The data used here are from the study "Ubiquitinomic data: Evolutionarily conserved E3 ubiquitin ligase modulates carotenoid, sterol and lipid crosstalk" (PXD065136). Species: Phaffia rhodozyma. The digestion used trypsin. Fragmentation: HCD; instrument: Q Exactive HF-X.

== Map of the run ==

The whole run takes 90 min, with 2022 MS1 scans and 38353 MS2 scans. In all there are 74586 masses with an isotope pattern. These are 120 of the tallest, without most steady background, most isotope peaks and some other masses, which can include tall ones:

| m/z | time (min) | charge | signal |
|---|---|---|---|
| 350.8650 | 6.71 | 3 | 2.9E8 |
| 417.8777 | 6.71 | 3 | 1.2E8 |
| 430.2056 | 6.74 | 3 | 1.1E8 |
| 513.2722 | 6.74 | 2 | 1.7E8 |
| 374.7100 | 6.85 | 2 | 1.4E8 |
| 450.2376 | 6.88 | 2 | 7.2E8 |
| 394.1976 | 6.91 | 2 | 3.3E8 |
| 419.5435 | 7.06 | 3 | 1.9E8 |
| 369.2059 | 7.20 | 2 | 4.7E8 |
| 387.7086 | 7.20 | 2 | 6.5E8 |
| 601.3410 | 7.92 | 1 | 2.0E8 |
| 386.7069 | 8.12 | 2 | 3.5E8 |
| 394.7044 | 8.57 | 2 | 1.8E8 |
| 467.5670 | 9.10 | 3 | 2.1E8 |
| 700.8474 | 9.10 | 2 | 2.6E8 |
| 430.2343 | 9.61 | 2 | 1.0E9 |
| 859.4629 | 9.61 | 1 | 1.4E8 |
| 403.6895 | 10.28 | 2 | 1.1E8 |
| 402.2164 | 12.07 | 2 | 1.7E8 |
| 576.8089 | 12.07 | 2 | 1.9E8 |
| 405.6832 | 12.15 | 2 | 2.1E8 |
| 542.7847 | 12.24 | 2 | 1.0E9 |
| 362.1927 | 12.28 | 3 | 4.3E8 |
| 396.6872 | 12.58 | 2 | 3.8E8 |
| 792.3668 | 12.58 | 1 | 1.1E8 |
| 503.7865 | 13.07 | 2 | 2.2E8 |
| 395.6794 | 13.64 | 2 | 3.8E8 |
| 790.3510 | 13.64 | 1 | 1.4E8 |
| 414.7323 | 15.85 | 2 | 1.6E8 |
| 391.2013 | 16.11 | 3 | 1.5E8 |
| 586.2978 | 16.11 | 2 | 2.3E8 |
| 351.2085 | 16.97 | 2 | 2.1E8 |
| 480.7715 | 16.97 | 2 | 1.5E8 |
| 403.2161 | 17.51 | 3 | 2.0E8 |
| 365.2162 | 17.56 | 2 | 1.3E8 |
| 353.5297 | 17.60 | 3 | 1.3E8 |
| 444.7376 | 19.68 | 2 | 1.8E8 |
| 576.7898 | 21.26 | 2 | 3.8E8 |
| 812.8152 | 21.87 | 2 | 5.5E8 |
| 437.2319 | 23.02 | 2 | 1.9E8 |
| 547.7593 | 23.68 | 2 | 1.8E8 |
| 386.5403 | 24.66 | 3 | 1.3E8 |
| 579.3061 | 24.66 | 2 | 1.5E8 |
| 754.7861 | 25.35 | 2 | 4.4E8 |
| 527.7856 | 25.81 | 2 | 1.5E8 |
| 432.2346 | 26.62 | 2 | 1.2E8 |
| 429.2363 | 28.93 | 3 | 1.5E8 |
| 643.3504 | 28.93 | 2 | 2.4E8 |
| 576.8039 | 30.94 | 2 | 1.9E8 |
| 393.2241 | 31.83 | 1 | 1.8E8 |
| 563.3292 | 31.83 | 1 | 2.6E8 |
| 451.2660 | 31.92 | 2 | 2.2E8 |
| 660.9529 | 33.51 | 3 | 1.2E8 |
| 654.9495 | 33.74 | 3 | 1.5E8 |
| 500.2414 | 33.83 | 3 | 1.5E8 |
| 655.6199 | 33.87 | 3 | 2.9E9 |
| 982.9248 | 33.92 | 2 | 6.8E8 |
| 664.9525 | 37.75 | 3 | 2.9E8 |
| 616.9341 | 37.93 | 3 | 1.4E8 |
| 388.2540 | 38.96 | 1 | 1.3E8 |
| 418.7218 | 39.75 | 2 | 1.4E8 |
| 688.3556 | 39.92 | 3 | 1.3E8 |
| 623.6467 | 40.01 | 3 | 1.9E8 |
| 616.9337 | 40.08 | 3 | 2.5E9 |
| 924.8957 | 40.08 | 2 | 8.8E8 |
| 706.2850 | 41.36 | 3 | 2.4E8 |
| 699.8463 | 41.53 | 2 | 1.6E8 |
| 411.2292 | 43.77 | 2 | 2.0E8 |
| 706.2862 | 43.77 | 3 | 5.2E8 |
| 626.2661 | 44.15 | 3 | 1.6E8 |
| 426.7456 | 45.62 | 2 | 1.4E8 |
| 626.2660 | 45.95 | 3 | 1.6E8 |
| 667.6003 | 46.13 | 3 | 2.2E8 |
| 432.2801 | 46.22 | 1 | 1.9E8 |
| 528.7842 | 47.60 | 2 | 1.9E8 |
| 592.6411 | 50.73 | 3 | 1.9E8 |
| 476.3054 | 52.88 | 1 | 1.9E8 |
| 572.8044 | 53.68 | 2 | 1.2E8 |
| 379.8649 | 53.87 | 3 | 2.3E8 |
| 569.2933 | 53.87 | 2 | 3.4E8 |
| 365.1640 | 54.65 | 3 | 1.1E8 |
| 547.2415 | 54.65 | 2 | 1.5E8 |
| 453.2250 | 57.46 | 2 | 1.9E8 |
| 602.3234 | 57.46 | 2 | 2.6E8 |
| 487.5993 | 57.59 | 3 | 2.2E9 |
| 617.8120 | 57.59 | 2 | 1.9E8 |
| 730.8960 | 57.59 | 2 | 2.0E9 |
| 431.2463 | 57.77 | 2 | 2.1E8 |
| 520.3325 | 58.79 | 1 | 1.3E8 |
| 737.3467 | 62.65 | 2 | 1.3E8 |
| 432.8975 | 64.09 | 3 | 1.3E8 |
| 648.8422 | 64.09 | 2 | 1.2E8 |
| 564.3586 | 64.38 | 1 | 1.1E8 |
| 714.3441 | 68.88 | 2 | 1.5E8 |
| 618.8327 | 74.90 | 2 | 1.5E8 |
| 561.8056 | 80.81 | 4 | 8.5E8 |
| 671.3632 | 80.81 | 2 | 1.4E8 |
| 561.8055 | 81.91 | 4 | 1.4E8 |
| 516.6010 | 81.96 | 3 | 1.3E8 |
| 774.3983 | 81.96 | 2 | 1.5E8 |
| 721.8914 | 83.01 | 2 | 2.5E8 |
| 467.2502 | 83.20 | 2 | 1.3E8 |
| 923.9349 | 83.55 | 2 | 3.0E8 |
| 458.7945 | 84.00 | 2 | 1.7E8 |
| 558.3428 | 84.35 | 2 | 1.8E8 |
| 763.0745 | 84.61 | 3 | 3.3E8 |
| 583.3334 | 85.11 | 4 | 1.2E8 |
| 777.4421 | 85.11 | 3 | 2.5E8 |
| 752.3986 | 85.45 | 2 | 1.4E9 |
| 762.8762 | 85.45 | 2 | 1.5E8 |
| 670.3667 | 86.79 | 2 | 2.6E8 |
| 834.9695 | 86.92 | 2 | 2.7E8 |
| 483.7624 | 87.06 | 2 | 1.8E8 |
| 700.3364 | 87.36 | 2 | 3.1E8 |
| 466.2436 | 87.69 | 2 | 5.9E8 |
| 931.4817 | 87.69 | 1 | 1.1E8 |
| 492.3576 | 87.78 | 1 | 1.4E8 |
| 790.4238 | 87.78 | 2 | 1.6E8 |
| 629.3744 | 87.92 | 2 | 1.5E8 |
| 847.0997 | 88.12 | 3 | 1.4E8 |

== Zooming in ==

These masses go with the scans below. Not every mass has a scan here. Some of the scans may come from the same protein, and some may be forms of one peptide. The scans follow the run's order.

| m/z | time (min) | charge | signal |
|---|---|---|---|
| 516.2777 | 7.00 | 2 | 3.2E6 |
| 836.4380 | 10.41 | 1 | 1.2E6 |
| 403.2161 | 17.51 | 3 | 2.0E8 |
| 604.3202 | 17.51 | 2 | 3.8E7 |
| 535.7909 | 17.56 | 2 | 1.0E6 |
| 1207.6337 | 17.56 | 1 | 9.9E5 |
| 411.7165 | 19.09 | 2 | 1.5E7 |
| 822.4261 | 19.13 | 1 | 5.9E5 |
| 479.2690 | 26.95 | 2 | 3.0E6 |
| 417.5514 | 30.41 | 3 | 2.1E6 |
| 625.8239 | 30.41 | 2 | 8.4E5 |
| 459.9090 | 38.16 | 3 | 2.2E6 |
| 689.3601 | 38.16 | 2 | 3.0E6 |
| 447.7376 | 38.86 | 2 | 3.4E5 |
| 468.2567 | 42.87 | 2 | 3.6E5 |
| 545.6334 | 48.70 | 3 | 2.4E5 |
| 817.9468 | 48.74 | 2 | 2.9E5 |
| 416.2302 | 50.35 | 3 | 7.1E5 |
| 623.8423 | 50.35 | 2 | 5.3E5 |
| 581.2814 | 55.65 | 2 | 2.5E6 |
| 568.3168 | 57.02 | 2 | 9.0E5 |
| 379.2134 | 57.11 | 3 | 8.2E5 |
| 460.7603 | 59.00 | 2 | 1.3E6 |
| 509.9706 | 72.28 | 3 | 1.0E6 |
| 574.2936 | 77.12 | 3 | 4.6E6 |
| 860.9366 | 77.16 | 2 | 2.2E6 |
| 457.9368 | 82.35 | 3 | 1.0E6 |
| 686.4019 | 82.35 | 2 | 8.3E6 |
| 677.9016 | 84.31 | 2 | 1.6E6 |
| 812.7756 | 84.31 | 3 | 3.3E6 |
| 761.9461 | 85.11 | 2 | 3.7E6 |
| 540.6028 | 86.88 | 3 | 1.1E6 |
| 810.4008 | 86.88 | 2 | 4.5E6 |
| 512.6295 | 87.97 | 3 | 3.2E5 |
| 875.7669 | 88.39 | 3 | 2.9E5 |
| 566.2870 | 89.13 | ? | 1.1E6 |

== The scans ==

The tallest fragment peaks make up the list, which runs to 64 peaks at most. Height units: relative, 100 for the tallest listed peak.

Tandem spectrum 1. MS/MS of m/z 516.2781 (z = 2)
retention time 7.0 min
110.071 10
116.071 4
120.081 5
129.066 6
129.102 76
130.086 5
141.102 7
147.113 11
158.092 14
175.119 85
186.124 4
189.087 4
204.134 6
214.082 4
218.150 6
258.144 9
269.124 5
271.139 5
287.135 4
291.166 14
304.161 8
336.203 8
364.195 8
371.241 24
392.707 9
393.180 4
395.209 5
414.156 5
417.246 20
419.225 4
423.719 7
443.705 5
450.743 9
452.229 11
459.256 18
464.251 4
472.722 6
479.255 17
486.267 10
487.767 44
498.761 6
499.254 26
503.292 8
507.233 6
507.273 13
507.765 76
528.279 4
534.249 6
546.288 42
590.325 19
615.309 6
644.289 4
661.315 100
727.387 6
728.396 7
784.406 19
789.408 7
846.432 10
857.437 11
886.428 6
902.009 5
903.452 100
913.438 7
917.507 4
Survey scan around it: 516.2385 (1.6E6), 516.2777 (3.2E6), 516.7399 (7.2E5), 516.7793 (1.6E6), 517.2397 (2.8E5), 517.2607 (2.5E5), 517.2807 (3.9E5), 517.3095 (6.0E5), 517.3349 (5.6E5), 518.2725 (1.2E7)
Potential peptides:
1) KK[+114.0429]DELER (near certain, 99%)
Assigned peaks: 175.119: y1+ | 304.161: y2+ | 417.246: y3+ | 546.288: y4+ | 661.315: y5+ | 903.452: y6+ | 452.229: y6++ | 371.241: b2+ | 486.267: b3+ | 615.309: b4+ | 728.396: b5+ | 857.437: b6+ | 158.092: y1-NH3+ | 287.135: y2-NH3+ | 528.279: y4-H2O+ | 644.289: y5-NH3+ | 886.428: y6-NH3+ | 507.273: precursor-H2O++ | 507.765: precursor-NH3++

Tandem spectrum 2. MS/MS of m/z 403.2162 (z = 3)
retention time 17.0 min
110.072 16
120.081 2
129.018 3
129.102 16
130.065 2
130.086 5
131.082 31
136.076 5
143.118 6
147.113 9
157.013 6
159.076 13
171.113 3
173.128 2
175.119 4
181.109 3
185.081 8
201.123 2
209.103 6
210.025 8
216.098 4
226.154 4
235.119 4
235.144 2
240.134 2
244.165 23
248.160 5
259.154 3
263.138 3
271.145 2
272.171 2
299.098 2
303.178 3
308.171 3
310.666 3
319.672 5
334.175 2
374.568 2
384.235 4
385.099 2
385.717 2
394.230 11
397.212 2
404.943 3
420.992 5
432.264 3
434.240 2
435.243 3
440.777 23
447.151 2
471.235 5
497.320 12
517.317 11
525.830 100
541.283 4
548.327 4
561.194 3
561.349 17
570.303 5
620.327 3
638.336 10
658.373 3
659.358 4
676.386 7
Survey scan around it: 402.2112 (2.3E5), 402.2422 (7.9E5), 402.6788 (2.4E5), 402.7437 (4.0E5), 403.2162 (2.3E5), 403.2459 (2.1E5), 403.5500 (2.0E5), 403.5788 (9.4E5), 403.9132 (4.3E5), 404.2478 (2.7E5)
Potential peptides:
1) HAVYVPHTAGR (near certain, 99%)
Assigned peaks: 175.119: y1+ | 303.178: y3+ | 541.283: y5+ | 271.145: y5++ | 638.336: y6+ | 319.672: y6++ | 209.103: b2+ | 308.171: b3+ | 471.235: b4+ | 570.303: b5+ | 620.327: y6-H2O+ | 310.666: y6-H2O++ | 181.109: a2+ | 397.212: precursor-H2O+++ | 110.072: imm. H | 136.076: imm. Y

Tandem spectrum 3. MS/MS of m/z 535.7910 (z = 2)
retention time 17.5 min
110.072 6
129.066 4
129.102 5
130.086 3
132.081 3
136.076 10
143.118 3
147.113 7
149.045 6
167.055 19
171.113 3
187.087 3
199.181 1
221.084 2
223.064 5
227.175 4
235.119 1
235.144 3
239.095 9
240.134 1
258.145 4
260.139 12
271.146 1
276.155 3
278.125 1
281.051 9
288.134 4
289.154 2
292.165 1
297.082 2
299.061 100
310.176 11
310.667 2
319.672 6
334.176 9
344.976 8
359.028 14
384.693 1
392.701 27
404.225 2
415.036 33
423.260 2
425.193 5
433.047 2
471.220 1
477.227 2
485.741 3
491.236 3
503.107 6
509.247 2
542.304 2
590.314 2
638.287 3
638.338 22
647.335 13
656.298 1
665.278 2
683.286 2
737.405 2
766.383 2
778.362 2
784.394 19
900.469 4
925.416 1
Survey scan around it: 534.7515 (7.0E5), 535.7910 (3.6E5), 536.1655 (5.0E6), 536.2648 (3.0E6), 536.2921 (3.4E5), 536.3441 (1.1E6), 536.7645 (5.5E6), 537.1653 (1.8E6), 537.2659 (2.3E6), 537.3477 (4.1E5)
Against scan 2, this peptide measures about 137.06 Da lighter. Shared peaks include scan 2's y5++, y6+ and y6++. Shifted by that mass: that scan's b3+ to 171.113 (b2+ here), b4+ to 334.176 (b3+ here), y5+ to 404.225 (y4+ here).
Potential peptides:
1) AVYVPHTAGR (likely, 75%)
2) another sequence or form (long shot, 25%)
Assigned peaks: 404.225: y4+ | 271.146: y5++ | 638.338: y6+ | 319.672: y6++ | 737.405: y7+ | 900.469: y8+ | 171.113: b2+ | 334.176: b3+ | 310.667: y6-H2O++ | 143.118: a2+ | 110.072: imm. H | 136.076: imm. Y

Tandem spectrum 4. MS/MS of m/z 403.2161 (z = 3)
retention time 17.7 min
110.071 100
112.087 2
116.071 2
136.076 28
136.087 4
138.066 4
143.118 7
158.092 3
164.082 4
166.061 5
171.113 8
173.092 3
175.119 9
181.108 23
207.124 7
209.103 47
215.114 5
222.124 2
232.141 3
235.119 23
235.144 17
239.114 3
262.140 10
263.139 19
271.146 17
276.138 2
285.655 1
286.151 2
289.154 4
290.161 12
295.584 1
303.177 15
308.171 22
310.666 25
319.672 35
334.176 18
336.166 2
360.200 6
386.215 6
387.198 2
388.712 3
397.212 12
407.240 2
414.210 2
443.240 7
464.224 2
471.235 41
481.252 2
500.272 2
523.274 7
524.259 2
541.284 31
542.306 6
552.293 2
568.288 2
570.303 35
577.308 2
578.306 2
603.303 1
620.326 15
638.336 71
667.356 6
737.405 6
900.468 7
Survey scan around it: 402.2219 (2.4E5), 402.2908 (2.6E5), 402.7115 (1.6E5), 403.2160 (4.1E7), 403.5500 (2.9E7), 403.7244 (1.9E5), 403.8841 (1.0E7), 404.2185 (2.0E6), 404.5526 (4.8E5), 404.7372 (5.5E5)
The same precursor as scan 2. The peaks in common include scan 2's b4+, b5+, y1+, y3+, y5+, y5++, y6+ and y6++.
Potential peptides:
1) HAVYVPHTAGR (near certain, 99%)
Assigned peaks: 175.119: y1+ | 232.141: y2+ | 303.177: y3+ | 541.284: y5+ | 271.146: y5++ | 638.336: y6+ | 319.672: y6++ | 737.405: y7+ | 900.468: y8+ | 500.272: y9++ | 209.103: b2+ | 308.171: b3+ | 471.235: b4+ | 570.303: b5+ | 285.655: b5++ | 667.356: b6+ | 158.092: y1-NH3+ | 215.114: y2-NH3+ | 286.151: y3-NH3+ | 386.215: y4-H2O+ | 387.198: y4-NH3+ | 523.274: y5-H2O+ | 524.259: y5-NH3+ | 262.140: y5-H2O++ | 620.326: y6-H2O+ | 310.666: y6-H2O++ | 360.200: y7-H2O++ | 290.161: b3-H2O+ | 552.293: b5-H2O+ | 181.108: a2+ | 443.240: a4+ | 542.306: a5+ | 397.212: precursor-H2O+++ | 143.118: internal AV-CO | 171.113: internal AV | 173.092: internal TA | 207.124: internal PH-CO | 235.119: internal PH | 235.144: internal VY-CO | 239.114: internal HT | 263.139: internal VY | 334.176: internal AVY | 336.166: internal PHT | 464.224: internal PHTAG | 110.071: imm. H | 112.087: imm. R-NH3 | 136.076: imm. Y

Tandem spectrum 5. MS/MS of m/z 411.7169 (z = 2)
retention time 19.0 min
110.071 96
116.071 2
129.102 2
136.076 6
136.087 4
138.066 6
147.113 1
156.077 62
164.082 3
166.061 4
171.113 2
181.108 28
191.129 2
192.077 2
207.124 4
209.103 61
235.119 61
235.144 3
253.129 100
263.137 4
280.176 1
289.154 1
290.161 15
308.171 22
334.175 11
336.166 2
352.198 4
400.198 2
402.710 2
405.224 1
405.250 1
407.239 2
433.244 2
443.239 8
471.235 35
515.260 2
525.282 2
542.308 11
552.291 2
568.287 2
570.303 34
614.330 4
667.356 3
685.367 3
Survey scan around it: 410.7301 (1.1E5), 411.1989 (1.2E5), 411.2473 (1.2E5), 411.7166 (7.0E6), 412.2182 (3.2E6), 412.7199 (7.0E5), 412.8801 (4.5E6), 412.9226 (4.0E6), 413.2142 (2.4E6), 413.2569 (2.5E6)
Relative to scan 4, the neutral mass is about 385.21 Da lighter. The peaks in common include scan 4's b2+, b3+, b4+, b5+ and b6+. Shifted by that mass: scan 4's y5+ to 156.077 (y1+ here), y6+ to 253.129 (y2+ here), y7+ to 352.198 (y3+ here), y8+ to 515.260 (y4+ here).
Potential peptides:
1) HAVYVPH (near certain, 99%)
Assigned peaks: 156.077: y1+ | 253.129: y2+ | 352.198: y3+ | 515.260: y4+ | 614.330: y5+ | 685.367: y6+ | 209.103: b2+ | 308.171: b3+ | 471.235: b4+ | 570.303: b5+ | 667.356: b6+ | 138.066: y1-H2O+ | 235.119: y2-H2O+ | 290.161: b3-H2O+ | 552.291: b5-H2O+ | 181.108: a2+ | 280.176: a3+ | 443.239: a4+ | 542.308: a5+ | 402.710: precursor-H2O++ | 171.113: internal AV | 235.144: internal VY-CO | 263.137: internal VY | 334.175: internal AVY | 433.244: internal AVYV | 110.071: imm. H | 136.076: imm. Y

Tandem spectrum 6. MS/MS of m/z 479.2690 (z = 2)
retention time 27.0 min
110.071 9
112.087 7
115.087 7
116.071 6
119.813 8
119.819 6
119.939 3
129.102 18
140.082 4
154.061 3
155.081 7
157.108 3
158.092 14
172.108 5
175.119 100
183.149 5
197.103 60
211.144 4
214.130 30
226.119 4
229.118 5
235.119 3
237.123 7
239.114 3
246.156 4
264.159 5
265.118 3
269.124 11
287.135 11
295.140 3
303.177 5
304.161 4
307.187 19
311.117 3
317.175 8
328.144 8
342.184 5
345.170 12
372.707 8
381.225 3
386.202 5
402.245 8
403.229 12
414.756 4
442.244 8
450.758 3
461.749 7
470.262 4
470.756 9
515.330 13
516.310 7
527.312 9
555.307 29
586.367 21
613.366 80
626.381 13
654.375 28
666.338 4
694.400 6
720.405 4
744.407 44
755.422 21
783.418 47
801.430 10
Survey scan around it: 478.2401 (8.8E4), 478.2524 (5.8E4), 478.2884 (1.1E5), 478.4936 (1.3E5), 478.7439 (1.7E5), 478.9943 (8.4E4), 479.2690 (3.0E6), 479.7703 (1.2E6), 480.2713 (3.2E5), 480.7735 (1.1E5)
Potential peptides:
1) GRMPIVER (very likely, 95%)
Assigned peaks: 175.119: y1+ | 304.161: y2+ | 403.229: y3+ | 516.310: y4+ | 613.366: y5+ | 307.187: y5++ | 744.407: y6+ | 372.707: y6++ | 450.758: y7++ | 214.130: b2+ | 345.170: b3+ | 555.307: b5+ | 654.375: b6+ | 783.418: b7+ | 157.108: y1-H2O+ | 158.092: y1-NH3+ | 287.135: y2-NH3+ | 386.202: y3-NH3+ | 442.244: y7-NH3++ | 197.103: b2-NH3+ | 328.144: b3-NH3+ | 317.175: a3+ | 527.312: a5+ | 626.381: a6+ | 755.422: a7+ | 470.262: precursor-H2O++ | 470.756: precursor-NH3++ | 183.149: internal PI-CO | 211.144: internal PI | 229.118: internal VE | 342.184: internal MPI | 112.087: imm. R-NH3

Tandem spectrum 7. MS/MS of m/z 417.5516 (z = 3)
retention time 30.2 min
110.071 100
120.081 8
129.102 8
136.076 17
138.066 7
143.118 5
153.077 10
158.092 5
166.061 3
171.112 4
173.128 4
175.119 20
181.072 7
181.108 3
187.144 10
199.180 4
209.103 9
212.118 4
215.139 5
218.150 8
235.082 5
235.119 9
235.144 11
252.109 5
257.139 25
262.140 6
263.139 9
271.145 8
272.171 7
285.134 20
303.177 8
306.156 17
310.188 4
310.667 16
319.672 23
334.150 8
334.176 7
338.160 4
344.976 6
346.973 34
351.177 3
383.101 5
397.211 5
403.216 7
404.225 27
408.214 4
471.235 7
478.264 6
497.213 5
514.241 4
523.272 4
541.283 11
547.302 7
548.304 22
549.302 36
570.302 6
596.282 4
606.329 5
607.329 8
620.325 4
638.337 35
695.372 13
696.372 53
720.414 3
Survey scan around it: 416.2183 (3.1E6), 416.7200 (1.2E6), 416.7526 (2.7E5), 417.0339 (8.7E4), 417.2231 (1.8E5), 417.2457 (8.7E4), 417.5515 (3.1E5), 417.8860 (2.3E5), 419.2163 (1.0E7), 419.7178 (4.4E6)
Compared with scan 2, the neutral mass is about 43.01 Da heavier. Recurring here: scan 2's y1+, y3+, y5+, y5++, y6+ and y6++. Shifted by that mass: that scan's b2+ to 252.109, b3+ to 351.177, b4+ to 514.241.
Potential peptides:
1) [+43.0058]-HAVYVPHTAGR (very likely, 85%)
2) another sequence or form (long shot, 15%)
Assigned peaks: 175.119: y1+ | 303.177: y3+ | 404.225: y4+ | 541.283: y5+ | 271.145: y5++ | 638.337: y6+ | 319.672: y6++ | 181.072: b1+ | 252.109: b2+ | 351.177: b3+ | 514.241: b4+ | 158.092: y1-NH3+ | 523.272: y5-H2O+ | 262.140: y5-H2O++ | 620.325: y6-H2O+ | 310.667: y6-H2O++ | 153.077: a1+ | 143.118: internal AV-CO | 171.112: internal AV | 235.119: internal PH | 235.144: internal VY-CO | 263.139: internal VY | 334.176: internal AVY | 110.071: imm. H | 136.076: imm. Y

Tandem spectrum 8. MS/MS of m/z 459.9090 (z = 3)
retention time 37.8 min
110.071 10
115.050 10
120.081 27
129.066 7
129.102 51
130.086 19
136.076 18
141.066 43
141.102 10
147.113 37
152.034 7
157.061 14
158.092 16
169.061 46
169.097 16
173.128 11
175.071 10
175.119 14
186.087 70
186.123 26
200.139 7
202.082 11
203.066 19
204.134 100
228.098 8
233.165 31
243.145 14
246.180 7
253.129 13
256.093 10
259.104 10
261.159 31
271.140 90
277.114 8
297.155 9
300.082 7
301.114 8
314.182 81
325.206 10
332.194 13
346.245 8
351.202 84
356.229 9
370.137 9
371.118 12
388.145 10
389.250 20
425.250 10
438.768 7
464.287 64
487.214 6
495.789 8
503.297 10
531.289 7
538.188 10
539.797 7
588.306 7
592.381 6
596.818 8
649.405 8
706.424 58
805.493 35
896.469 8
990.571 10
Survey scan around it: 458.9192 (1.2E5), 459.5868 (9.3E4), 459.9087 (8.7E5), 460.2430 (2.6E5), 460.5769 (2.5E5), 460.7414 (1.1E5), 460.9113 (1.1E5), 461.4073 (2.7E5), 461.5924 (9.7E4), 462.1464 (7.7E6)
Potential peptides:
1) ANSDGQVK[+114.0429]LFGK (near certain, 99%)
Assigned peaks: 147.113: y1+ | 204.134: y2+ | 351.202: y3+ | 464.287: y4+ | 706.424: y5+ | 805.493: y6+ | 990.571: y8+ | 495.789: y8++ | 596.818: y10++ | 186.087: b2+ | 388.145: b4+ | 129.102: y1-H2O+ | 130.086: y1-NH3+ | 186.123: y2-H2O+ | 588.306: y10-NH3++ | 169.061: b2-NH3+ | 256.093: b3-NH3+ | 370.137: b4-H2O+ | 371.118: b4-NH3+ | 158.092: a2+ | 175.071: internal SD-CO | 202.082: internal NS | 203.066: internal SD | 233.165: internal LF-CO | 261.159: internal LF | 301.114: internal DGQ | 356.229: internal K[+114.0429]L | 503.297: internal K[+114.0429]LF | 120.081: imm. F

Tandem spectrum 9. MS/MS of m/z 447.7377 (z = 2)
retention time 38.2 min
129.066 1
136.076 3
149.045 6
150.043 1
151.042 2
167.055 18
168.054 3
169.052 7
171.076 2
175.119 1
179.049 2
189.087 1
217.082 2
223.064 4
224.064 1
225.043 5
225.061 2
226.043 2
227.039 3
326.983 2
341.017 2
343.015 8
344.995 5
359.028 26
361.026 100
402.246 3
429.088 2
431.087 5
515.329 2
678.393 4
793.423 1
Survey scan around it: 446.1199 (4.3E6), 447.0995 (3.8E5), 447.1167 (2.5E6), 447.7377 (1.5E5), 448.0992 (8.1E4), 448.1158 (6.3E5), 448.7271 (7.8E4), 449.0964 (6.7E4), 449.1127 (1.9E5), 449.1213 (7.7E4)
Potential peptides:
1) TDYIQVR (very likely, 85%)
2) another sequence or form (long shot, 15%)
Assigned peaks: 175.119: y1+ | 402.246: y3+ | 515.329: y4+ | 678.393: y5+ | 793.423: y6+ | 217.082: b2+ | 189.087: a2+ | 136.076: imm. Y

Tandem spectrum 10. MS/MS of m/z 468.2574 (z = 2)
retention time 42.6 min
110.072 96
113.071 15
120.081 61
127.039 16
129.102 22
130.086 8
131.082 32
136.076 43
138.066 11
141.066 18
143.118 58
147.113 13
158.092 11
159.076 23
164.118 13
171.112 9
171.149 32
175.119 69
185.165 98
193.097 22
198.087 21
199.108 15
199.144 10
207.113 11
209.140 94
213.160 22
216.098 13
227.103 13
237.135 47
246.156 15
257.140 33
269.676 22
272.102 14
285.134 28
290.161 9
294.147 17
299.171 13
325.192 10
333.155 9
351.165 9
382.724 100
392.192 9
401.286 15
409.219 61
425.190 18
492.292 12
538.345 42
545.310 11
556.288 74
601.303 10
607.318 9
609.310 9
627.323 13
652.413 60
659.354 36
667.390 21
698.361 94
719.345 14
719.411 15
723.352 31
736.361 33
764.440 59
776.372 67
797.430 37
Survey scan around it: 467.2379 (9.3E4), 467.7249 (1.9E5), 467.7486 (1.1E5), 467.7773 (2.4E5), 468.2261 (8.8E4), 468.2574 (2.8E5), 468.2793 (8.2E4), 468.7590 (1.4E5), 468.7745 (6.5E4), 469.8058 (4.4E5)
Potential peptides:
1) LVNALMM[+15.9949]K (very likely, 85%)
2) LVNALM[+15.9949]MK (long shot, 5%)
Localization is not certain.
Assigned peaks, assuming the first: 147.113: y1+ | 294.147: y2+ | 425.190: y3+ | 609.310: y5+ | 723.352: y6+ | 213.160: b2+ | 129.102: y1-H2O+ | 130.086: y1-NH3+ | 545.310: y5-CH4SO+ | 659.354: y6-CH4SO+ | 185.165: a2+
Apparently also in the isolation window: GTGYFYAR (2+), giving 159.076: b2+ | 175.119: y1+ | 216.098: b3+ | 246.156: y2+ | 409.219: y3+ | 556.288: y4+ | 776.372: y6+

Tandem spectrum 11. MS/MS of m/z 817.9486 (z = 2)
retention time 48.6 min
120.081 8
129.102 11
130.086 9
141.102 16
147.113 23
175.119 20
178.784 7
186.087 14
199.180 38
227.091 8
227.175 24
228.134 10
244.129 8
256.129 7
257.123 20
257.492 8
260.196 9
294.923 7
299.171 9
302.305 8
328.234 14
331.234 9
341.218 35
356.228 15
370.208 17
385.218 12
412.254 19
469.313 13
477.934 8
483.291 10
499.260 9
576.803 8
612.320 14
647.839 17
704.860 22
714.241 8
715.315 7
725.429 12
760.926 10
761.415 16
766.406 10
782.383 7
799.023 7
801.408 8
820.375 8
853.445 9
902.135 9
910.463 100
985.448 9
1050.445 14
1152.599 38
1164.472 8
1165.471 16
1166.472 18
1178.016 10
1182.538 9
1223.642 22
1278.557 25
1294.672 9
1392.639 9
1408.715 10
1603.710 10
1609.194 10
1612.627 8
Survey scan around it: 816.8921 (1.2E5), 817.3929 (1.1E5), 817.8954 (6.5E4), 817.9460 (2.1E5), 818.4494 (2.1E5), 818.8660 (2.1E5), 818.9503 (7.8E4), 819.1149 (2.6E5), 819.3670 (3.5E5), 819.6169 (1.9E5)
Potential peptides:
1) LINAAK[+114.0429]GSSNSFAIK (near certain, 99%)
Assigned peaks: 147.113: y1+ | 260.196: y2+ | 331.234: y3+ | 766.406: y7+ | 853.445: y8+ | 910.463: y9+ | 1152.599: y10+ | 576.803: y10++ | 1223.642: y11+ | 612.320: y11++ | 1294.672: y12+ | 647.839: y12++ | 1408.715: y13+ | 704.860: y13++ | 227.175: b2+ | 341.218: b3+ | 412.254: b4+ | 483.291: b5+ | 725.429: b6+ | 129.102: y1-H2O+ | 130.086: y1-NH3+ | 199.180: a2+ | 186.087: internal NA | 228.134: internal IN | 257.123: internal NAA | 299.171: internal INA | 370.208: internal INAA | 385.218: internal AAK[+114.0429] | 499.260: internal NAAK[+114.0429] | 120.081: imm. F

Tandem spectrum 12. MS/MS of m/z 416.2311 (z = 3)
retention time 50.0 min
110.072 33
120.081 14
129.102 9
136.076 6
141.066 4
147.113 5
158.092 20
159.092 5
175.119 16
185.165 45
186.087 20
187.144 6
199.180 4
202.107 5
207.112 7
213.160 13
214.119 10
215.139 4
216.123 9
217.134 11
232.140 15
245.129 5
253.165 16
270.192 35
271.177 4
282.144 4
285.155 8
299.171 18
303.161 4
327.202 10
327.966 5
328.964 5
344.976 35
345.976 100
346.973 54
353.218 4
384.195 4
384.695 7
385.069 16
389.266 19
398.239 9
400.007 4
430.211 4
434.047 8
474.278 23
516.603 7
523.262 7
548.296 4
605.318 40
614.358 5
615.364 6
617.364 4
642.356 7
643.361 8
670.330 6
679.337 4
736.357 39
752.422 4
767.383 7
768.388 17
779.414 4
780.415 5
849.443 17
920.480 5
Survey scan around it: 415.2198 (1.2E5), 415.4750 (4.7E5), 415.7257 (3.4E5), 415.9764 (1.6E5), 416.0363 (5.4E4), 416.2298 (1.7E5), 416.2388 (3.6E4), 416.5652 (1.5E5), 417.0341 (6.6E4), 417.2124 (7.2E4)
Against scan 10, the neutral mass is about 311.17 Da heavier. Shared peaks include scan 10's b2+. Shifted by that mass: that scan's y2+ to 605.318 (y4+ here), y3+ to 736.357 (y5+ here), y5+ to 920.480 (y7+ here).
Potential peptides:
1) LVNALMMK[+114.0429]GR (near certain, 99%)
Assigned peaks: 175.119: y1+ | 232.140: y2+ | 474.278: y3+ | 605.318: y4+ | 303.161: y4++ | 736.357: y5+ | 849.443: y6+ | 920.480: y7+ | 213.160: b2+ | 327.202: b3+ | 398.239: b4+ | 158.092: y1-NH3+ | 185.165: a2+ | 285.155: internal VNA | 299.171: internal NAL | 430.211: internal NALM
Apparently also in the isolation window: ISRPTSLHPFNAYR (4+), giving 523.262: y4+ | 642.356: b6+ | 670.330: y5+ | 767.383: y6+

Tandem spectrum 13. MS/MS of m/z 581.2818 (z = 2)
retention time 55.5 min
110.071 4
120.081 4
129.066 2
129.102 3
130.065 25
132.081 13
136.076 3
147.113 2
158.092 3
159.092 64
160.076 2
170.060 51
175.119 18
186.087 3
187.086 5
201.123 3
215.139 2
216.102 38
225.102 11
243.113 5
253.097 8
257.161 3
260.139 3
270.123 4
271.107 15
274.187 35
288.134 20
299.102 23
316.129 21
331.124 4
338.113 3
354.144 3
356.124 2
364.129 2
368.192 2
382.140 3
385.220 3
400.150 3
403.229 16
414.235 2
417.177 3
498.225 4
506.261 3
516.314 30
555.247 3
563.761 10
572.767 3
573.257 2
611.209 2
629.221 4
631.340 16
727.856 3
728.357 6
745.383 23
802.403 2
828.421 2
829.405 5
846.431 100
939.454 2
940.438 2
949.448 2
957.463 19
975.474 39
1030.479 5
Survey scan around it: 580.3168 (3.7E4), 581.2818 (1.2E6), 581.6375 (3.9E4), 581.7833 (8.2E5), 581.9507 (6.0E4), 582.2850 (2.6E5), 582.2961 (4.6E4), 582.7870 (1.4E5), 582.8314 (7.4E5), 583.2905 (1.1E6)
Potential peptides:
1) WETNDIEVR (near certain, 99%)
Assigned peaks: 175.119: y1+ | 274.187: y2+ | 403.229: y3+ | 516.314: y4+ | 631.340: y5+ | 745.383: y6+ | 846.431: y7+ | 975.474: y8+ | 316.129: b2+ | 417.177: b3+ | 158.092: y1-NH3+ | 257.161: y2-NH3+ | 385.220: y3-H2O+ | 728.357: y6-NH3+ | 828.421: y7-H2O+ | 829.405: y7-NH3+ | 957.463: y8-H2O+ | 629.221: b5-NH3+ | 288.134: a2+ | 572.767: precursor-NH3++ | 331.124: internal TND | 159.092: imm. W

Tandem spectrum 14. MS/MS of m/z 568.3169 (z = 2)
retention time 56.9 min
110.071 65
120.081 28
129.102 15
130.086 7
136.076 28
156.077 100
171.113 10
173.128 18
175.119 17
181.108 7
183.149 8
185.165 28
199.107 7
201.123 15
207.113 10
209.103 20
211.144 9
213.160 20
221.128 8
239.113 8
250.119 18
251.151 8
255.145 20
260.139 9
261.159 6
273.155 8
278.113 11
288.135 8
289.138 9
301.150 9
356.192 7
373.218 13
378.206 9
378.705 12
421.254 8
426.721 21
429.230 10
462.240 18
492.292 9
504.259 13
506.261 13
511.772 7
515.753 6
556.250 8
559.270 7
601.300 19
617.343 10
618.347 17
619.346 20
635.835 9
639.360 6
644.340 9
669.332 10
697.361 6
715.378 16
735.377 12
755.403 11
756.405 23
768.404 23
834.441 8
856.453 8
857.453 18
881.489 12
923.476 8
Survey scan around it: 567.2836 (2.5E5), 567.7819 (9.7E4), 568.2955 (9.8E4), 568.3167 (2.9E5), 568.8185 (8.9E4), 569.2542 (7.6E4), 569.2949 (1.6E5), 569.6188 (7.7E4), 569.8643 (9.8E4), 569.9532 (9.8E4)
Potential peptides:
1) IVAHAFEIVH (near certain, 99%)
Assigned peaks: 156.077: y1+ | 255.145: y2+ | 644.340: y5+ | 715.378: y6+ | 426.721: y7++ | 923.476: y8+ | 462.240: y8++ | 511.772: y9++ | 213.160: b2+ | 421.254: b4+ | 492.292: b5+ | 639.360: b6+ | 768.404: b7+ | 881.489: b8+ | 697.361: y6-H2O+ | 185.165: a2+ | 171.113: internal VA | 181.108: internal AH-CO | 209.103: internal AH | 110.071: imm. H | 120.081: imm. F

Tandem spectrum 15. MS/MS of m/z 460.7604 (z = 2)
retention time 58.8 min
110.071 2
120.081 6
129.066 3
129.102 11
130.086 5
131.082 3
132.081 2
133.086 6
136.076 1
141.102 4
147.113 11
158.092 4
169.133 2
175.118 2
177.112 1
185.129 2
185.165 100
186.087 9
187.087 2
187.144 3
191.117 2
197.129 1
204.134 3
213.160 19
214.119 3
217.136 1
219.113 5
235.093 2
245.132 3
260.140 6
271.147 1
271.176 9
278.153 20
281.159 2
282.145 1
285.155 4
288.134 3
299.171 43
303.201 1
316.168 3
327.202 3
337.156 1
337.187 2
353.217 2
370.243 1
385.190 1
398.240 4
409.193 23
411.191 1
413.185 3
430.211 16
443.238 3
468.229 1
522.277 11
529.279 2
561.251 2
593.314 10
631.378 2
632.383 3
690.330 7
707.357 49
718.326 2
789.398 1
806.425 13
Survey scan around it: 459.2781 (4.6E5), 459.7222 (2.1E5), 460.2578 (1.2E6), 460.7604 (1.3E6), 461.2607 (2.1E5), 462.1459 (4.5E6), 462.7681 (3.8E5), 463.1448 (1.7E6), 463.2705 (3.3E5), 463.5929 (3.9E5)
Potential peptides:
1) LVNALMMK isolated at M+1 (near certain, 99%)
Assigned peaks: 147.113: y1+ | 278.153: y2+ | 409.193: y3+ | 522.277: y4+ | 593.314: y5+ | 707.357: y6+ | 806.425: y7+ | 213.160: b2+ | 327.202: b3+ | 398.240: b4+ | 129.102: y1-H2O+ | 130.086: y1-NH3+ | 260.140: y2-H2O+ | 690.330: y6-NH3+ | 789.398: y7-NH3+ | 185.165: a2+ | 370.243: a4+ | 158.092: internal NA-CO | 185.129: internal AL | 186.087: internal NA | 214.119: internal VN | 217.136: internal LM-CO | 245.132: internal LM | 285.155: internal VNA | 299.171: internal NAL | 316.168: internal ALM | 430.211: internal NALM

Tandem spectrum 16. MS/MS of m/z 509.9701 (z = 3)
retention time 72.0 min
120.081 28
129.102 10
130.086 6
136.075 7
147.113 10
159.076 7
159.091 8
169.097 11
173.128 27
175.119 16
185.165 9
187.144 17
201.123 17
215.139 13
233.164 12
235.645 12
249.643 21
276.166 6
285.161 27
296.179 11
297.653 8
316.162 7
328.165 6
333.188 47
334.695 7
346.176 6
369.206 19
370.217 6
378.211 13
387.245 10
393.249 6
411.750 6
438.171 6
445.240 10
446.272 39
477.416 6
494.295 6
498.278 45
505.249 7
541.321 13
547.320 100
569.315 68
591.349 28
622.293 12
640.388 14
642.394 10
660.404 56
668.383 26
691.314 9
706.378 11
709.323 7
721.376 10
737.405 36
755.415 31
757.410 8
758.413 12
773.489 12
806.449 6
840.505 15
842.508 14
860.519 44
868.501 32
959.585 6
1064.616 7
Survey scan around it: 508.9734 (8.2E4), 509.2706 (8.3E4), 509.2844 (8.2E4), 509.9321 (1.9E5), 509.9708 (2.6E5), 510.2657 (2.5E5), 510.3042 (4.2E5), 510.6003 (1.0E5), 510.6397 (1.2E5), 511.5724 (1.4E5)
Potential peptides:
1) RVNQAVSLLTIGTR (near certain, 99%)
Assigned peaks: 175.119: y1+ | 276.166: y2+ | 333.188: y3+ | 446.272: y4+ | 547.320: y5+ | 660.404: y6+ | 773.489: y7+ | 387.245: y7++ | 860.519: y8+ | 959.585: y9+ | 370.217: b3+ | 498.278: b4+ | 249.643: b4++ | 569.315: b5+ | 285.161: b5++ | 668.383: b6+ | 334.695: b6++ | 755.415: b7+ | 378.211: b7++ | 868.501: b8+ | 316.162: y3-NH3+ | 642.394: y6-H2O+ | 842.508: y8-H2O+ | 120.081: b2-NH3++ | 737.405: b7-H2O+ | 369.206: b7-H2O++ | 1064.616: b10-H2O+ | 541.321: a5+ | 640.388: a6+ | 840.505: a8+ | 159.076: internal GT | 173.128: internal SL-CO | 187.144: internal LT-CO | 201.123: internal SL | 215.139: internal LT
Apparently also in the isolation window: DANHAISLDPTFVK (3+), giving 147.113: y1+ | 393.249: y3+ | 438.171: b4+ | 494.295: y4+ | 591.349: y5+ | 622.293: b6+ | 706.378: y6+ | 709.323: b7+

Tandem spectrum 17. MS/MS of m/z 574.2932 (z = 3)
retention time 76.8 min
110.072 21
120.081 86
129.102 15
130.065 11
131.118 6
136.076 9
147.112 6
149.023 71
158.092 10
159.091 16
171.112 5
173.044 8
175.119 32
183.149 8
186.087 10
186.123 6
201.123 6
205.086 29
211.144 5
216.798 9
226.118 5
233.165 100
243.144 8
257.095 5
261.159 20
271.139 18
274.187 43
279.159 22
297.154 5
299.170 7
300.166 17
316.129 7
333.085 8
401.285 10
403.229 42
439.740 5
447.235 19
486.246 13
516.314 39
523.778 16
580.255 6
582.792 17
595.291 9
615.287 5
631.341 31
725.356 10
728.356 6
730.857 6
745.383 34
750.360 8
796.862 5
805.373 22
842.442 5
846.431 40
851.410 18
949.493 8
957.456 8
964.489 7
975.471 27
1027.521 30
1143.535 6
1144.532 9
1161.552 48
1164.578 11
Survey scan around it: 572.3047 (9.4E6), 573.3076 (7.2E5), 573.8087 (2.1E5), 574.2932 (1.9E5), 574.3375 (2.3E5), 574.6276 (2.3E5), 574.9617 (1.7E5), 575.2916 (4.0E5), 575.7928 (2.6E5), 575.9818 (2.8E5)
Relative to scan 13, this peptide measures about 559.31 Da heavier. Shared peaks include that scan's y1+, y2+, y3+, y4+, y5+, y6+, y7+ and y8+.
Potential peptides:
1) LFGK[+114.0429]WETNDIEVR (near certain, 99%)
Assigned peaks: 175.119: y1+ | 274.187: y2+ | 403.229: y3+ | 516.314: y4+ | 631.341: y5+ | 745.383: y6+ | 846.431: y7+ | 975.471: y8+ | 1161.552: y9+ | 730.857: y11++ | 261.159: b2+ | 158.092: y1-NH3+ | 728.356: y6-NH3+ | 957.456: y8-H2O+ | 1143.535: y9-H2O+ | 1144.532: y9-NH3+ | 300.166: b3-H2O+ | 233.165: a2+ | 316.129: internal WE | 447.235: internal FGK[+114.0429] | 486.246: internal GK[+114.0429]W | 615.287: internal GK[+114.0429]WE | 120.081: imm. F | 159.091: imm. W
Apparently also in the isolation window: NALTGLMMGGGK (2+), giving 147.112: y1+ | 186.087: b2+ | 299.170: b3+ | 580.255: y6+ | 750.360: y8+ | 851.410: y9+ | 964.489: y10+

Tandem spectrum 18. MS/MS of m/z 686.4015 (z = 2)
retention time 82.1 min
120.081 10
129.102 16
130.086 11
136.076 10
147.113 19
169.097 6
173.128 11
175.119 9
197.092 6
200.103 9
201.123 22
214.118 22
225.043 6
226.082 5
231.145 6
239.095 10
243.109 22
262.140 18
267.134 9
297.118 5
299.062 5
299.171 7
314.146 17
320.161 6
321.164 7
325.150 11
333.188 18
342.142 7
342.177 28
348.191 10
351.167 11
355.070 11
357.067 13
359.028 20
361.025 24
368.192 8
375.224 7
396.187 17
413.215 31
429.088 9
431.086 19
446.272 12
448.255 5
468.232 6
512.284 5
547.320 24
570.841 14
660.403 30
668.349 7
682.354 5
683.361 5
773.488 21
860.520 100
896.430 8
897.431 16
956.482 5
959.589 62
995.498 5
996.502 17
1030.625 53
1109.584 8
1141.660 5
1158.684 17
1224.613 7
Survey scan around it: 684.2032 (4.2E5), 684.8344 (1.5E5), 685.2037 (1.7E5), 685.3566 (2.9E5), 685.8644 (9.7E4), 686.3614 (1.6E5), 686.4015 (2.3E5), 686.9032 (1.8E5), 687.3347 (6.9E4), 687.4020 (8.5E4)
Against scan 16, the neutral mass is about 156.10 Da lighter. Recurring here: that scan's y1+, y3+, y4+, y5+, y6+, y7+, y8+ and y9+. Moved by the same mass: that scan's b3+ to 214.118 (b2+ here), b4+ to 342.177 (b3+ here), b5+ to 413.215 (b4+ here), b6+ to 512.284 (b5+ here).
Potential peptides:
1) VNQAVSLLTIGTR (near certain, 99%)
Assigned peaks: 175.119: y1+ | 333.188: y3+ | 446.272: y4+ | 547.320: y5+ | 660.403: y6+ | 773.488: y7+ | 860.520: y8+ | 959.589: y9+ | 1030.625: y10+ | 1158.684: y11+ | 214.118: b2+ | 342.177: b3+ | 413.215: b4+ | 512.284: b5+ | 1141.660: y11-NH3+ | 570.841: y11-H2O++ | 197.092: b2-NH3+ | 325.150: b3-NH3+ | 396.187: b4-NH3+ | 173.128: internal SL-CO | 200.103: internal QA | 201.123: internal SL | 243.109: internal NQ | 299.171: internal QAV | 314.146: internal NQA

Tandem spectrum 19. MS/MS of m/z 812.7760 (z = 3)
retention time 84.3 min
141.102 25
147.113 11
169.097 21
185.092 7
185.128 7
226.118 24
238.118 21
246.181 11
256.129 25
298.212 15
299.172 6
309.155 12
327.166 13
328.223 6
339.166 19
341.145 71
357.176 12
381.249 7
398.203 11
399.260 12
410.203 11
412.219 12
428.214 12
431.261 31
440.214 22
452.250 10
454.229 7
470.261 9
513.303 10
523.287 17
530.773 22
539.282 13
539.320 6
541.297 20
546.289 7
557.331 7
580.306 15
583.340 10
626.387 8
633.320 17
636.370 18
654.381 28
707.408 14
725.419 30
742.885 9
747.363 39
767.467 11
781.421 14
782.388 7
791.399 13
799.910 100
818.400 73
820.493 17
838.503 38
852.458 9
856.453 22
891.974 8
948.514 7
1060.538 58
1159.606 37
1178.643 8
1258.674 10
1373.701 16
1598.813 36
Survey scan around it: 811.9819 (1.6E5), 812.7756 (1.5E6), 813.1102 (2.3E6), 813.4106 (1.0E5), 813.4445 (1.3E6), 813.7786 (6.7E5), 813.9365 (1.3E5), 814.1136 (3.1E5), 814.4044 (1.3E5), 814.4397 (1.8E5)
Potential peptides:
1) APSATLLALPQDVVK[+114.0429]ANSDGQVK (near certain, 99%)
Assigned peaks: 147.113: y1+ | 246.181: y2+ | 431.261: y4+ | 546.289: y5+ | 633.320: y6+ | 747.363: y7+ | 818.400: y8+ | 1060.538: y9+ | 530.773: y9++ | 1159.606: y10+ | 580.306: y10++ | 1258.674: y11+ | 1373.701: y12+ | 1598.813: y14+ | 799.910: y14++ | 856.453: y15++ | 891.974: y16++ | 948.514: y17++ | 169.097: b2+ | 256.129: b3+ | 327.166: b4+ | 428.214: b5+ | 541.297: b6+ | 654.381: b7+ | 725.419: b8+ | 838.503: b9+ | 1178.643: b12+ | 791.399: y14-NH3++ | 238.118: b3-H2O+ | 309.155: b4-H2O+ | 410.203: b5-H2O+ | 523.287: b6-H2O+ | 636.370: b7-H2O+ | 707.408: b8-H2O+ | 820.493: b9-H2O+ | 141.102: a2+ | 299.172: a4+ | 513.303: a6+ | 626.387: a7+ | 185.092: internal PS | 185.128: internal LA | 226.118: internal PQ | 298.212: internal LLA | 328.223: internal TLL | 341.145: internal PQD | 357.176: internal PSAT | 399.260: internal ATLL | 440.214: internal PQDV | 454.229: internal LPQD | 470.261: internal PSATL | 539.282: internal PQDVV | 781.421: internal PQDVVK[+114.0429]

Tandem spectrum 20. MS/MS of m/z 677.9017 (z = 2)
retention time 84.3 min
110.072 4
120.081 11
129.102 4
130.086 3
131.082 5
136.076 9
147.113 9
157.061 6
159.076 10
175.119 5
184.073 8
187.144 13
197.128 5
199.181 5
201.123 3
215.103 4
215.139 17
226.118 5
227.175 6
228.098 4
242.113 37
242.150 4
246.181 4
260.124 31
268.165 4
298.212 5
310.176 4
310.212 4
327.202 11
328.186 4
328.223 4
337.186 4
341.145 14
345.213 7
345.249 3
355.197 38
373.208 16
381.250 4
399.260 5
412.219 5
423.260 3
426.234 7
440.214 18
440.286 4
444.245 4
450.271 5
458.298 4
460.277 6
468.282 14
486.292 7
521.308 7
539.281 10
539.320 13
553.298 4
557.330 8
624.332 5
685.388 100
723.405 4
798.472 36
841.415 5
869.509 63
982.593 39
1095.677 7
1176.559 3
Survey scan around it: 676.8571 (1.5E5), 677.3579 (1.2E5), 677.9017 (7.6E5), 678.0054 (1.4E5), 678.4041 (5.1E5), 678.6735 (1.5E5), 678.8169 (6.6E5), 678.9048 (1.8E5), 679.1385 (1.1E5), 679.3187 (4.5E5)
Potential peptides:
1) SATLLALPQDVVK (near certain, 99%)
Assigned peaks: 147.113: y1+ | 246.181: y2+ | 345.249: y3+ | 460.277: y4+ | 685.388: y6+ | 798.472: y7+ | 869.509: y8+ | 982.593: y9+ | 1095.677: y10+ | 159.076: b2+ | 260.124: b3+ | 373.208: b4+ | 486.292: b5+ | 557.330: b6+ | 129.102: y1-H2O+ | 130.086: y1-NH3+ | 328.223: y3-NH3+ | 242.113: b3-H2O+ | 355.197: b4-H2O+ | 468.282: b5-H2O+ | 539.320: b6-H2O+ | 131.082: a2+ | 345.213: a4+ | 458.298: a5+ | 187.144: internal TL-CO | 197.128: internal TL-H2O | 199.181: internal LL-CO | 215.103: internal DV | 215.139: internal TL | 226.118: internal PQ | 227.175: internal LL | 298.212: internal LLA | 341.145: internal PQD | 399.260: internal ATLL | 440.214: internal PQDV | 539.281: internal PQDVV

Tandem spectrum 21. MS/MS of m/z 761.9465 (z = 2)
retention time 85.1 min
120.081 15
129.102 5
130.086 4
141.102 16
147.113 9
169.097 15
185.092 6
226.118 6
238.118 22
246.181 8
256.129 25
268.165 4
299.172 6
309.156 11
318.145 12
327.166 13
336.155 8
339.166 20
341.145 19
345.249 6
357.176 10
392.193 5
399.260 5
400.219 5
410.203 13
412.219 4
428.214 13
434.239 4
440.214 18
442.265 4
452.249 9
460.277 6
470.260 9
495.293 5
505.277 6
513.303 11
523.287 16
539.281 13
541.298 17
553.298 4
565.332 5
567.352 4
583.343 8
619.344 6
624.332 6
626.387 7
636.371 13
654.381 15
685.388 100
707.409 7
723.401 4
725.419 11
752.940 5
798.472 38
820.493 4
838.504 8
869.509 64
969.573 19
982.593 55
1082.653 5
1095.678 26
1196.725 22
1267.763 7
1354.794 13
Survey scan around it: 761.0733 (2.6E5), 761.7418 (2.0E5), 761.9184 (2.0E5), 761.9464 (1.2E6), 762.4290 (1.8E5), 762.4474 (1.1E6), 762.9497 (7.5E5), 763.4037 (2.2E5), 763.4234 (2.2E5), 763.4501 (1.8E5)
Against scan 20, the neutral mass is about 168.09 Da heavier. Shared peaks include scan 20's y2+, y3+, y4+, y6+, y7+, y8+, y9+ and y10+. Moved by the same mass: scan 20's b2+ to 327.166 (b4+ here), b3+ to 428.214 (b5+ here), b4+ to 541.298 (b6+ here), b5+ to 654.381 (b7+ here), b6+ to 725.419 (b8+ here).
Potential peptides:
1) APSATLLALPQDVVK (near certain, 99%)
Assigned peaks: 147.113: y1+ | 246.181: y2+ | 345.249: y3+ | 460.277: y4+ | 685.388: y6+ | 798.472: y7+ | 869.509: y8+ | 982.593: y9+ | 1095.678: y10+ | 1196.725: y11+ | 1267.763: y12+ | 1354.794: y13+ | 169.097: b2+ | 256.129: b3+ | 327.166: b4+ | 428.214: b5+ | 541.298: b6+ | 654.381: b7+ | 725.419: b8+ | 838.504: b9+ | 129.102: y1-H2O+ | 130.086: y1-NH3+ | 442.265: y4-H2O+ | 238.118: b3-H2O+ | 309.156: b4-H2O+ | 410.203: b5-H2O+ | 523.287: b6-H2O+ | 636.371: b7-H2O+ | 707.409: b8-H2O+ | 820.493: b9-H2O+ | 141.102: a2+ | 299.172: a4+ | 400.219: a5+ | 513.303: a6+ | 626.387: a7+ | 752.940: precursor-H2O++ | 185.092: internal PS | 226.118: internal PQ | 341.145: internal PQD | 357.176: internal PSAT | 399.260: internal ATLL | 440.214: internal PQDV | 470.260: internal PSATL | 539.281: internal PQDVV | 583.343: internal PSATLL

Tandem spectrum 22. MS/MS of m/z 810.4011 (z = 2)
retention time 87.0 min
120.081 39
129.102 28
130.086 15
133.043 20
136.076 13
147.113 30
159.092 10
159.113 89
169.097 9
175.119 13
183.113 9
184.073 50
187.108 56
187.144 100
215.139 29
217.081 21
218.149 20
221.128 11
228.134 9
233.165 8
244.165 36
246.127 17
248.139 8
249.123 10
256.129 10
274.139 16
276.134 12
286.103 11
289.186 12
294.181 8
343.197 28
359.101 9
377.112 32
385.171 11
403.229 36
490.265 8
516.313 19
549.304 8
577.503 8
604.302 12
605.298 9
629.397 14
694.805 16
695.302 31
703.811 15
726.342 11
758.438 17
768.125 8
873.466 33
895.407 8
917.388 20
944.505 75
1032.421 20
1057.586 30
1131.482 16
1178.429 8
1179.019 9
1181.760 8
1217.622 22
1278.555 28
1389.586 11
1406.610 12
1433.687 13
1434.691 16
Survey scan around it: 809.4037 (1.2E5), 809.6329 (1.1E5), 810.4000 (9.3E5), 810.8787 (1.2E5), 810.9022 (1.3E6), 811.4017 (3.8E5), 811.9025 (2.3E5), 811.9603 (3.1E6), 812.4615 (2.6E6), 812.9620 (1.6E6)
Potential peptides:
1) SVSEC[+57.0215]LADELINAAK (near certain, 99%)
Assigned peaks: 147.113: y1+ | 218.149: y2+ | 289.186: y3+ | 403.229: y4+ | 516.313: y5+ | 629.397: y6+ | 758.438: y7+ | 873.466: y8+ | 944.505: y9+ | 1057.586: y10+ | 1217.622: y11+ | 1433.687: y13+ | 187.108: b2+ | 274.139: b3+ | 129.102: y1-H2O+ | 130.086: y1-NH3+ | 169.097: b2-H2O+ | 256.129: b3-H2O+ | 385.171: b4-H2O+ | 159.113: a2+ | 359.101: internal SEC[+57.0215]-H2O | 377.112: internal SEC[+57.0215] | 133.043: imm. C(cam) | 1434.691: y13+ isotope

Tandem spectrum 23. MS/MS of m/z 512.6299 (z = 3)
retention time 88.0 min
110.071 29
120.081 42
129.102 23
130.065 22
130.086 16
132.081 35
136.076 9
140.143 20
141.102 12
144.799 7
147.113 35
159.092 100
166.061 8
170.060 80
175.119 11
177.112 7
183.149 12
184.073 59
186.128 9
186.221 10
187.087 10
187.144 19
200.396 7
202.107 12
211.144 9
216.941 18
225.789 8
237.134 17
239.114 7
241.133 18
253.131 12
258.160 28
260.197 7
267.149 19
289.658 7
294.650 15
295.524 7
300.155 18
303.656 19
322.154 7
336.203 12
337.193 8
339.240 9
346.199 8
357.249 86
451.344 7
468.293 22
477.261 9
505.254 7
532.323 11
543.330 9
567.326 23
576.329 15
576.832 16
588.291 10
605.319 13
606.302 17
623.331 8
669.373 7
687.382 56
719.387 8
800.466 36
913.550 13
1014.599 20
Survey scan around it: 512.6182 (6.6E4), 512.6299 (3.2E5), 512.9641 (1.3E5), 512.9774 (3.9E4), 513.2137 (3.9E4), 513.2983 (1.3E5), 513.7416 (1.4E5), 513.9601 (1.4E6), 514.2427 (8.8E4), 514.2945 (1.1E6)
Potential peptides:
1) WVVHTLLGSWPLK (near certain, 99%)
Assigned peaks: 147.113: y1+ | 260.197: y2+ | 357.249: y3+ | 543.330: y4+ | 687.382: y6+ | 800.466: y7+ | 913.550: y8+ | 1014.599: y9+ | 576.329: y10++ | 623.331: b5+ | 129.102: y1-H2O+ | 130.086: y1-NH3+ | 339.240: y3-H2O+ | 669.373: y6-H2O+ | 567.326: y10-H2O++ | 605.319: b5-H2O+ | 258.160: a2+ | 183.149: internal PL-CO | 211.144: internal PL | 237.134: internal VH | 239.114: internal HT | 336.203: internal VVH | 110.071: imm. H | 159.092: imm. W | 576.832: y10++ isotope

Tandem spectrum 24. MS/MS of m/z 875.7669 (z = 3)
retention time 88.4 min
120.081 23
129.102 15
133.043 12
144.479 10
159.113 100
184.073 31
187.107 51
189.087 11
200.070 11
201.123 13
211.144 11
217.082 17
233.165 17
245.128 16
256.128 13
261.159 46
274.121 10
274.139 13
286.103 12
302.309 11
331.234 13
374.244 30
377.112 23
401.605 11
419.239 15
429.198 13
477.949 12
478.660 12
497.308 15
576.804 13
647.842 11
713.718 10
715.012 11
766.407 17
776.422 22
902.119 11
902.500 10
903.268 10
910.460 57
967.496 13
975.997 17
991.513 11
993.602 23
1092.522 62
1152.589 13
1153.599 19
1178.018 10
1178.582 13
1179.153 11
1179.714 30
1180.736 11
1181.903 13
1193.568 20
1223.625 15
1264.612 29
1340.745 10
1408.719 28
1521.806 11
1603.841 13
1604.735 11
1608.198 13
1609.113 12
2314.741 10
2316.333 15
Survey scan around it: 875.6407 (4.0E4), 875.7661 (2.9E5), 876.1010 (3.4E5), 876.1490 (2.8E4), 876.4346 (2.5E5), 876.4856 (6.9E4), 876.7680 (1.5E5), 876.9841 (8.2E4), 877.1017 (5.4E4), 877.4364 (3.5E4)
Compared with scan 11, this peptide measures about 990.40 Da heavier. The peaks in common include that scan's y3+, y7+, y9+, y10+, y10++, y11+, y12++ and y13+.
Potential peptides:
1) SVSEC[+57.0215]LADELINAAK[+114.0429]GSSNSFAIK (very likely, 90%)
Assigned peaks: 331.234: y3+ | 766.407: y7+ | 910.460: y9+ | 1152.589: y10+ | 576.804: y10++ | 1223.625: y11+ | 647.842: y12++ | 1408.719: y13+ | 1521.806: y14+ | 187.107: b2+ | 274.139: b3+ | 129.102: y1-H2O+ | 256.128: b3-H2O+ | 159.113: a2+ | 377.112: internal SEC[+57.0215] | 429.198: internal LADE | 120.081: imm. F | 133.043: imm. C(cam) | 1153.599: y10+ isotope

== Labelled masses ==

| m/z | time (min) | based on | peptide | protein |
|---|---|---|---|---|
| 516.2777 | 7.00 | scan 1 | KK[+114.0429]DELER | 40s ribosomal protein s5-1 (A0A0F7SQ88) |
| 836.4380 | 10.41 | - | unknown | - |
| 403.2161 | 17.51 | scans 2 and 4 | HAVYVPHTAGR | 40s ribosomal protein s5-1 (A0A0F7SQ88) |
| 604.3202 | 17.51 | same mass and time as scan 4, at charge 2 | HAVYVPHTAGR | 40s ribosomal protein s5-1 (A0A0F7SQ88) |
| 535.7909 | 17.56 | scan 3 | AVYVPHTAGR (uncertain) | 40s ribosomal protein s5-1 (A0A0F7SQ88), if the peptide is right |
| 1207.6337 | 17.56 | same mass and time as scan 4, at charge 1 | HAVYVPHTAGR | 40s ribosomal protein s5-1 (A0A0F7SQ88) |
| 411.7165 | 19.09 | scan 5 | HAVYVPH | 40s ribosomal protein s5-1 (A0A0F7SQ88) |
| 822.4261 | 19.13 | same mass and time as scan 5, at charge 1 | HAVYVPH | 40s ribosomal protein s5-1 (A0A0F7SQ88) |
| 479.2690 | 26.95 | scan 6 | GRMPIVER | 40s ribosomal protein s5-1 (A0A0F7SQ88) |
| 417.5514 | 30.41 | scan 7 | [+43.0058]-HAVYVPHTAGR | 40s ribosomal protein s5-1 (A0A0F7SQ88) |
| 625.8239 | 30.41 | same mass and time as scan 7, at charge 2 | [+43.0058]-HAVYVPHTAGR | 40s ribosomal protein s5-1 (A0A0F7SQ88) |
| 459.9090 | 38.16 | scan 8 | ANSDGQVK[+114.0429]LFGK | 40s ribosomal protein s5-1 (A0A0F7SQ88) |
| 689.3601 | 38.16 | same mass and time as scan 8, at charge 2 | ANSDGQVK[+114.0429]LFGK | 40s ribosomal protein s5-1 (A0A0F7SQ88) |
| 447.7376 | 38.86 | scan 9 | TDYIQVR | 40s ribosomal protein s5-1 (A0A0F7SQ88) |
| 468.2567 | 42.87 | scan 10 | LVNALMM[+15.9949]K (site uncertain) | 40s ribosomal protein s5-1 (A0A0F7SQ88) |
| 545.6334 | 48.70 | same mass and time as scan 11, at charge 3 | LINAAK[+114.0429]GSSNSFAIK | 40s ribosomal protein s5-1 (A0A0F7SQ88) |
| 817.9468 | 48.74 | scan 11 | LINAAK[+114.0429]GSSNSFAIK | 40s ribosomal protein s5-1 (A0A0F7SQ88) |
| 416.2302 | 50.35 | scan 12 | LVNALMMK[+114.0429]GR | 40s ribosomal protein s5-1 (A0A0F7SQ88) |
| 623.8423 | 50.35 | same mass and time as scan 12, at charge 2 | LVNALMMK[+114.0429]GR | 40s ribosomal protein s5-1 (A0A0F7SQ88) |
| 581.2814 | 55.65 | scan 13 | WETNDIEVR | 40s ribosomal protein s5-1 (A0A0F7SQ88) |
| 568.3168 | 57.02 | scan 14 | IVAHAFEIVH | 40s ribosomal protein s5-1 (A0A0F7SQ88) |
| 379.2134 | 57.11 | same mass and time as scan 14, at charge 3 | IVAHAFEIVH | 40s ribosomal protein s5-1 (A0A0F7SQ88) |
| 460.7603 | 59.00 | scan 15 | LVNALMMK isolated at M+1 | 40s ribosomal protein s5-1 (A0A0F7SQ88) |
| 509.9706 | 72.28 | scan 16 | RVNQAVSLLTIGTR | 40s ribosomal protein s5-1 (A0A0F7SQ88) |
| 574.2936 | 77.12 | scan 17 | LFGK[+114.0429]WETNDIEVR | 40s ribosomal protein s5-1 (A0A0F7SQ88) |
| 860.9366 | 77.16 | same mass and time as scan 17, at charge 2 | LFGK[+114.0429]WETNDIEVR | 40s ribosomal protein s5-1 (A0A0F7SQ88) |
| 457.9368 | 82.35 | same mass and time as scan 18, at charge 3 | VNQAVSLLTIGTR | 40s ribosomal protein s5-1 (A0A0F7SQ88) |
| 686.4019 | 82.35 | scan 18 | VNQAVSLLTIGTR | 40s ribosomal protein s5-1 (A0A0F7SQ88) |
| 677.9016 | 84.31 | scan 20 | SATLLALPQDVVK | 40s ribosomal protein s5-1 (A0A0F7SQ88) |
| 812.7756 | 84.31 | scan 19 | APSATLLALPQDVVK[+114.0429]ANSDGQVK | 40s ribosomal protein s5-1 (A0A0F7SQ88) |
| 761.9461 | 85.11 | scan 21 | APSATLLALPQDVVK | 40s ribosomal protein s5-1 (A0A0F7SQ88) |
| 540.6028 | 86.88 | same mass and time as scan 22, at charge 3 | SVSEC[+57.0215]LADELINAAK | 40s ribosomal protein s5-1 (A0A0F7SQ88) |
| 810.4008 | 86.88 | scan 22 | SVSEC[+57.0215]LADELINAAK | 40s ribosomal protein s5-1 (A0A0F7SQ88) |
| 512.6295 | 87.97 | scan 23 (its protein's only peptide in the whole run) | WVVHTLLGSWPLK | Dolichyldiphosphatase (A0A0F7SQ45) (rests on one peptide) |
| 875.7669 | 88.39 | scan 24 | SVSEC[+57.0215]LADELINAAK[+114.0429]GSSNSFAIK | 40s ribosomal protein s5-1 (A0A0F7SQ88) |
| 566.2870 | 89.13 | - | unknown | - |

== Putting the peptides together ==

- Scans 1, 2, 4, 5, 6, 7, 8, 9, 10, 11, 12, 13, 14, 15, 16, 17, 18, 19, 20, 21, 22 and 24: 19 peptides of 40s ribosomal protein s5-1 (A0A0F7SQ88, Phaffia rhodozyma). These scans cover residues 2-37, 42-59, 68-85, 96-105, 150-163 and 172-202 of its 208 residues. Scan 3 may belong here too.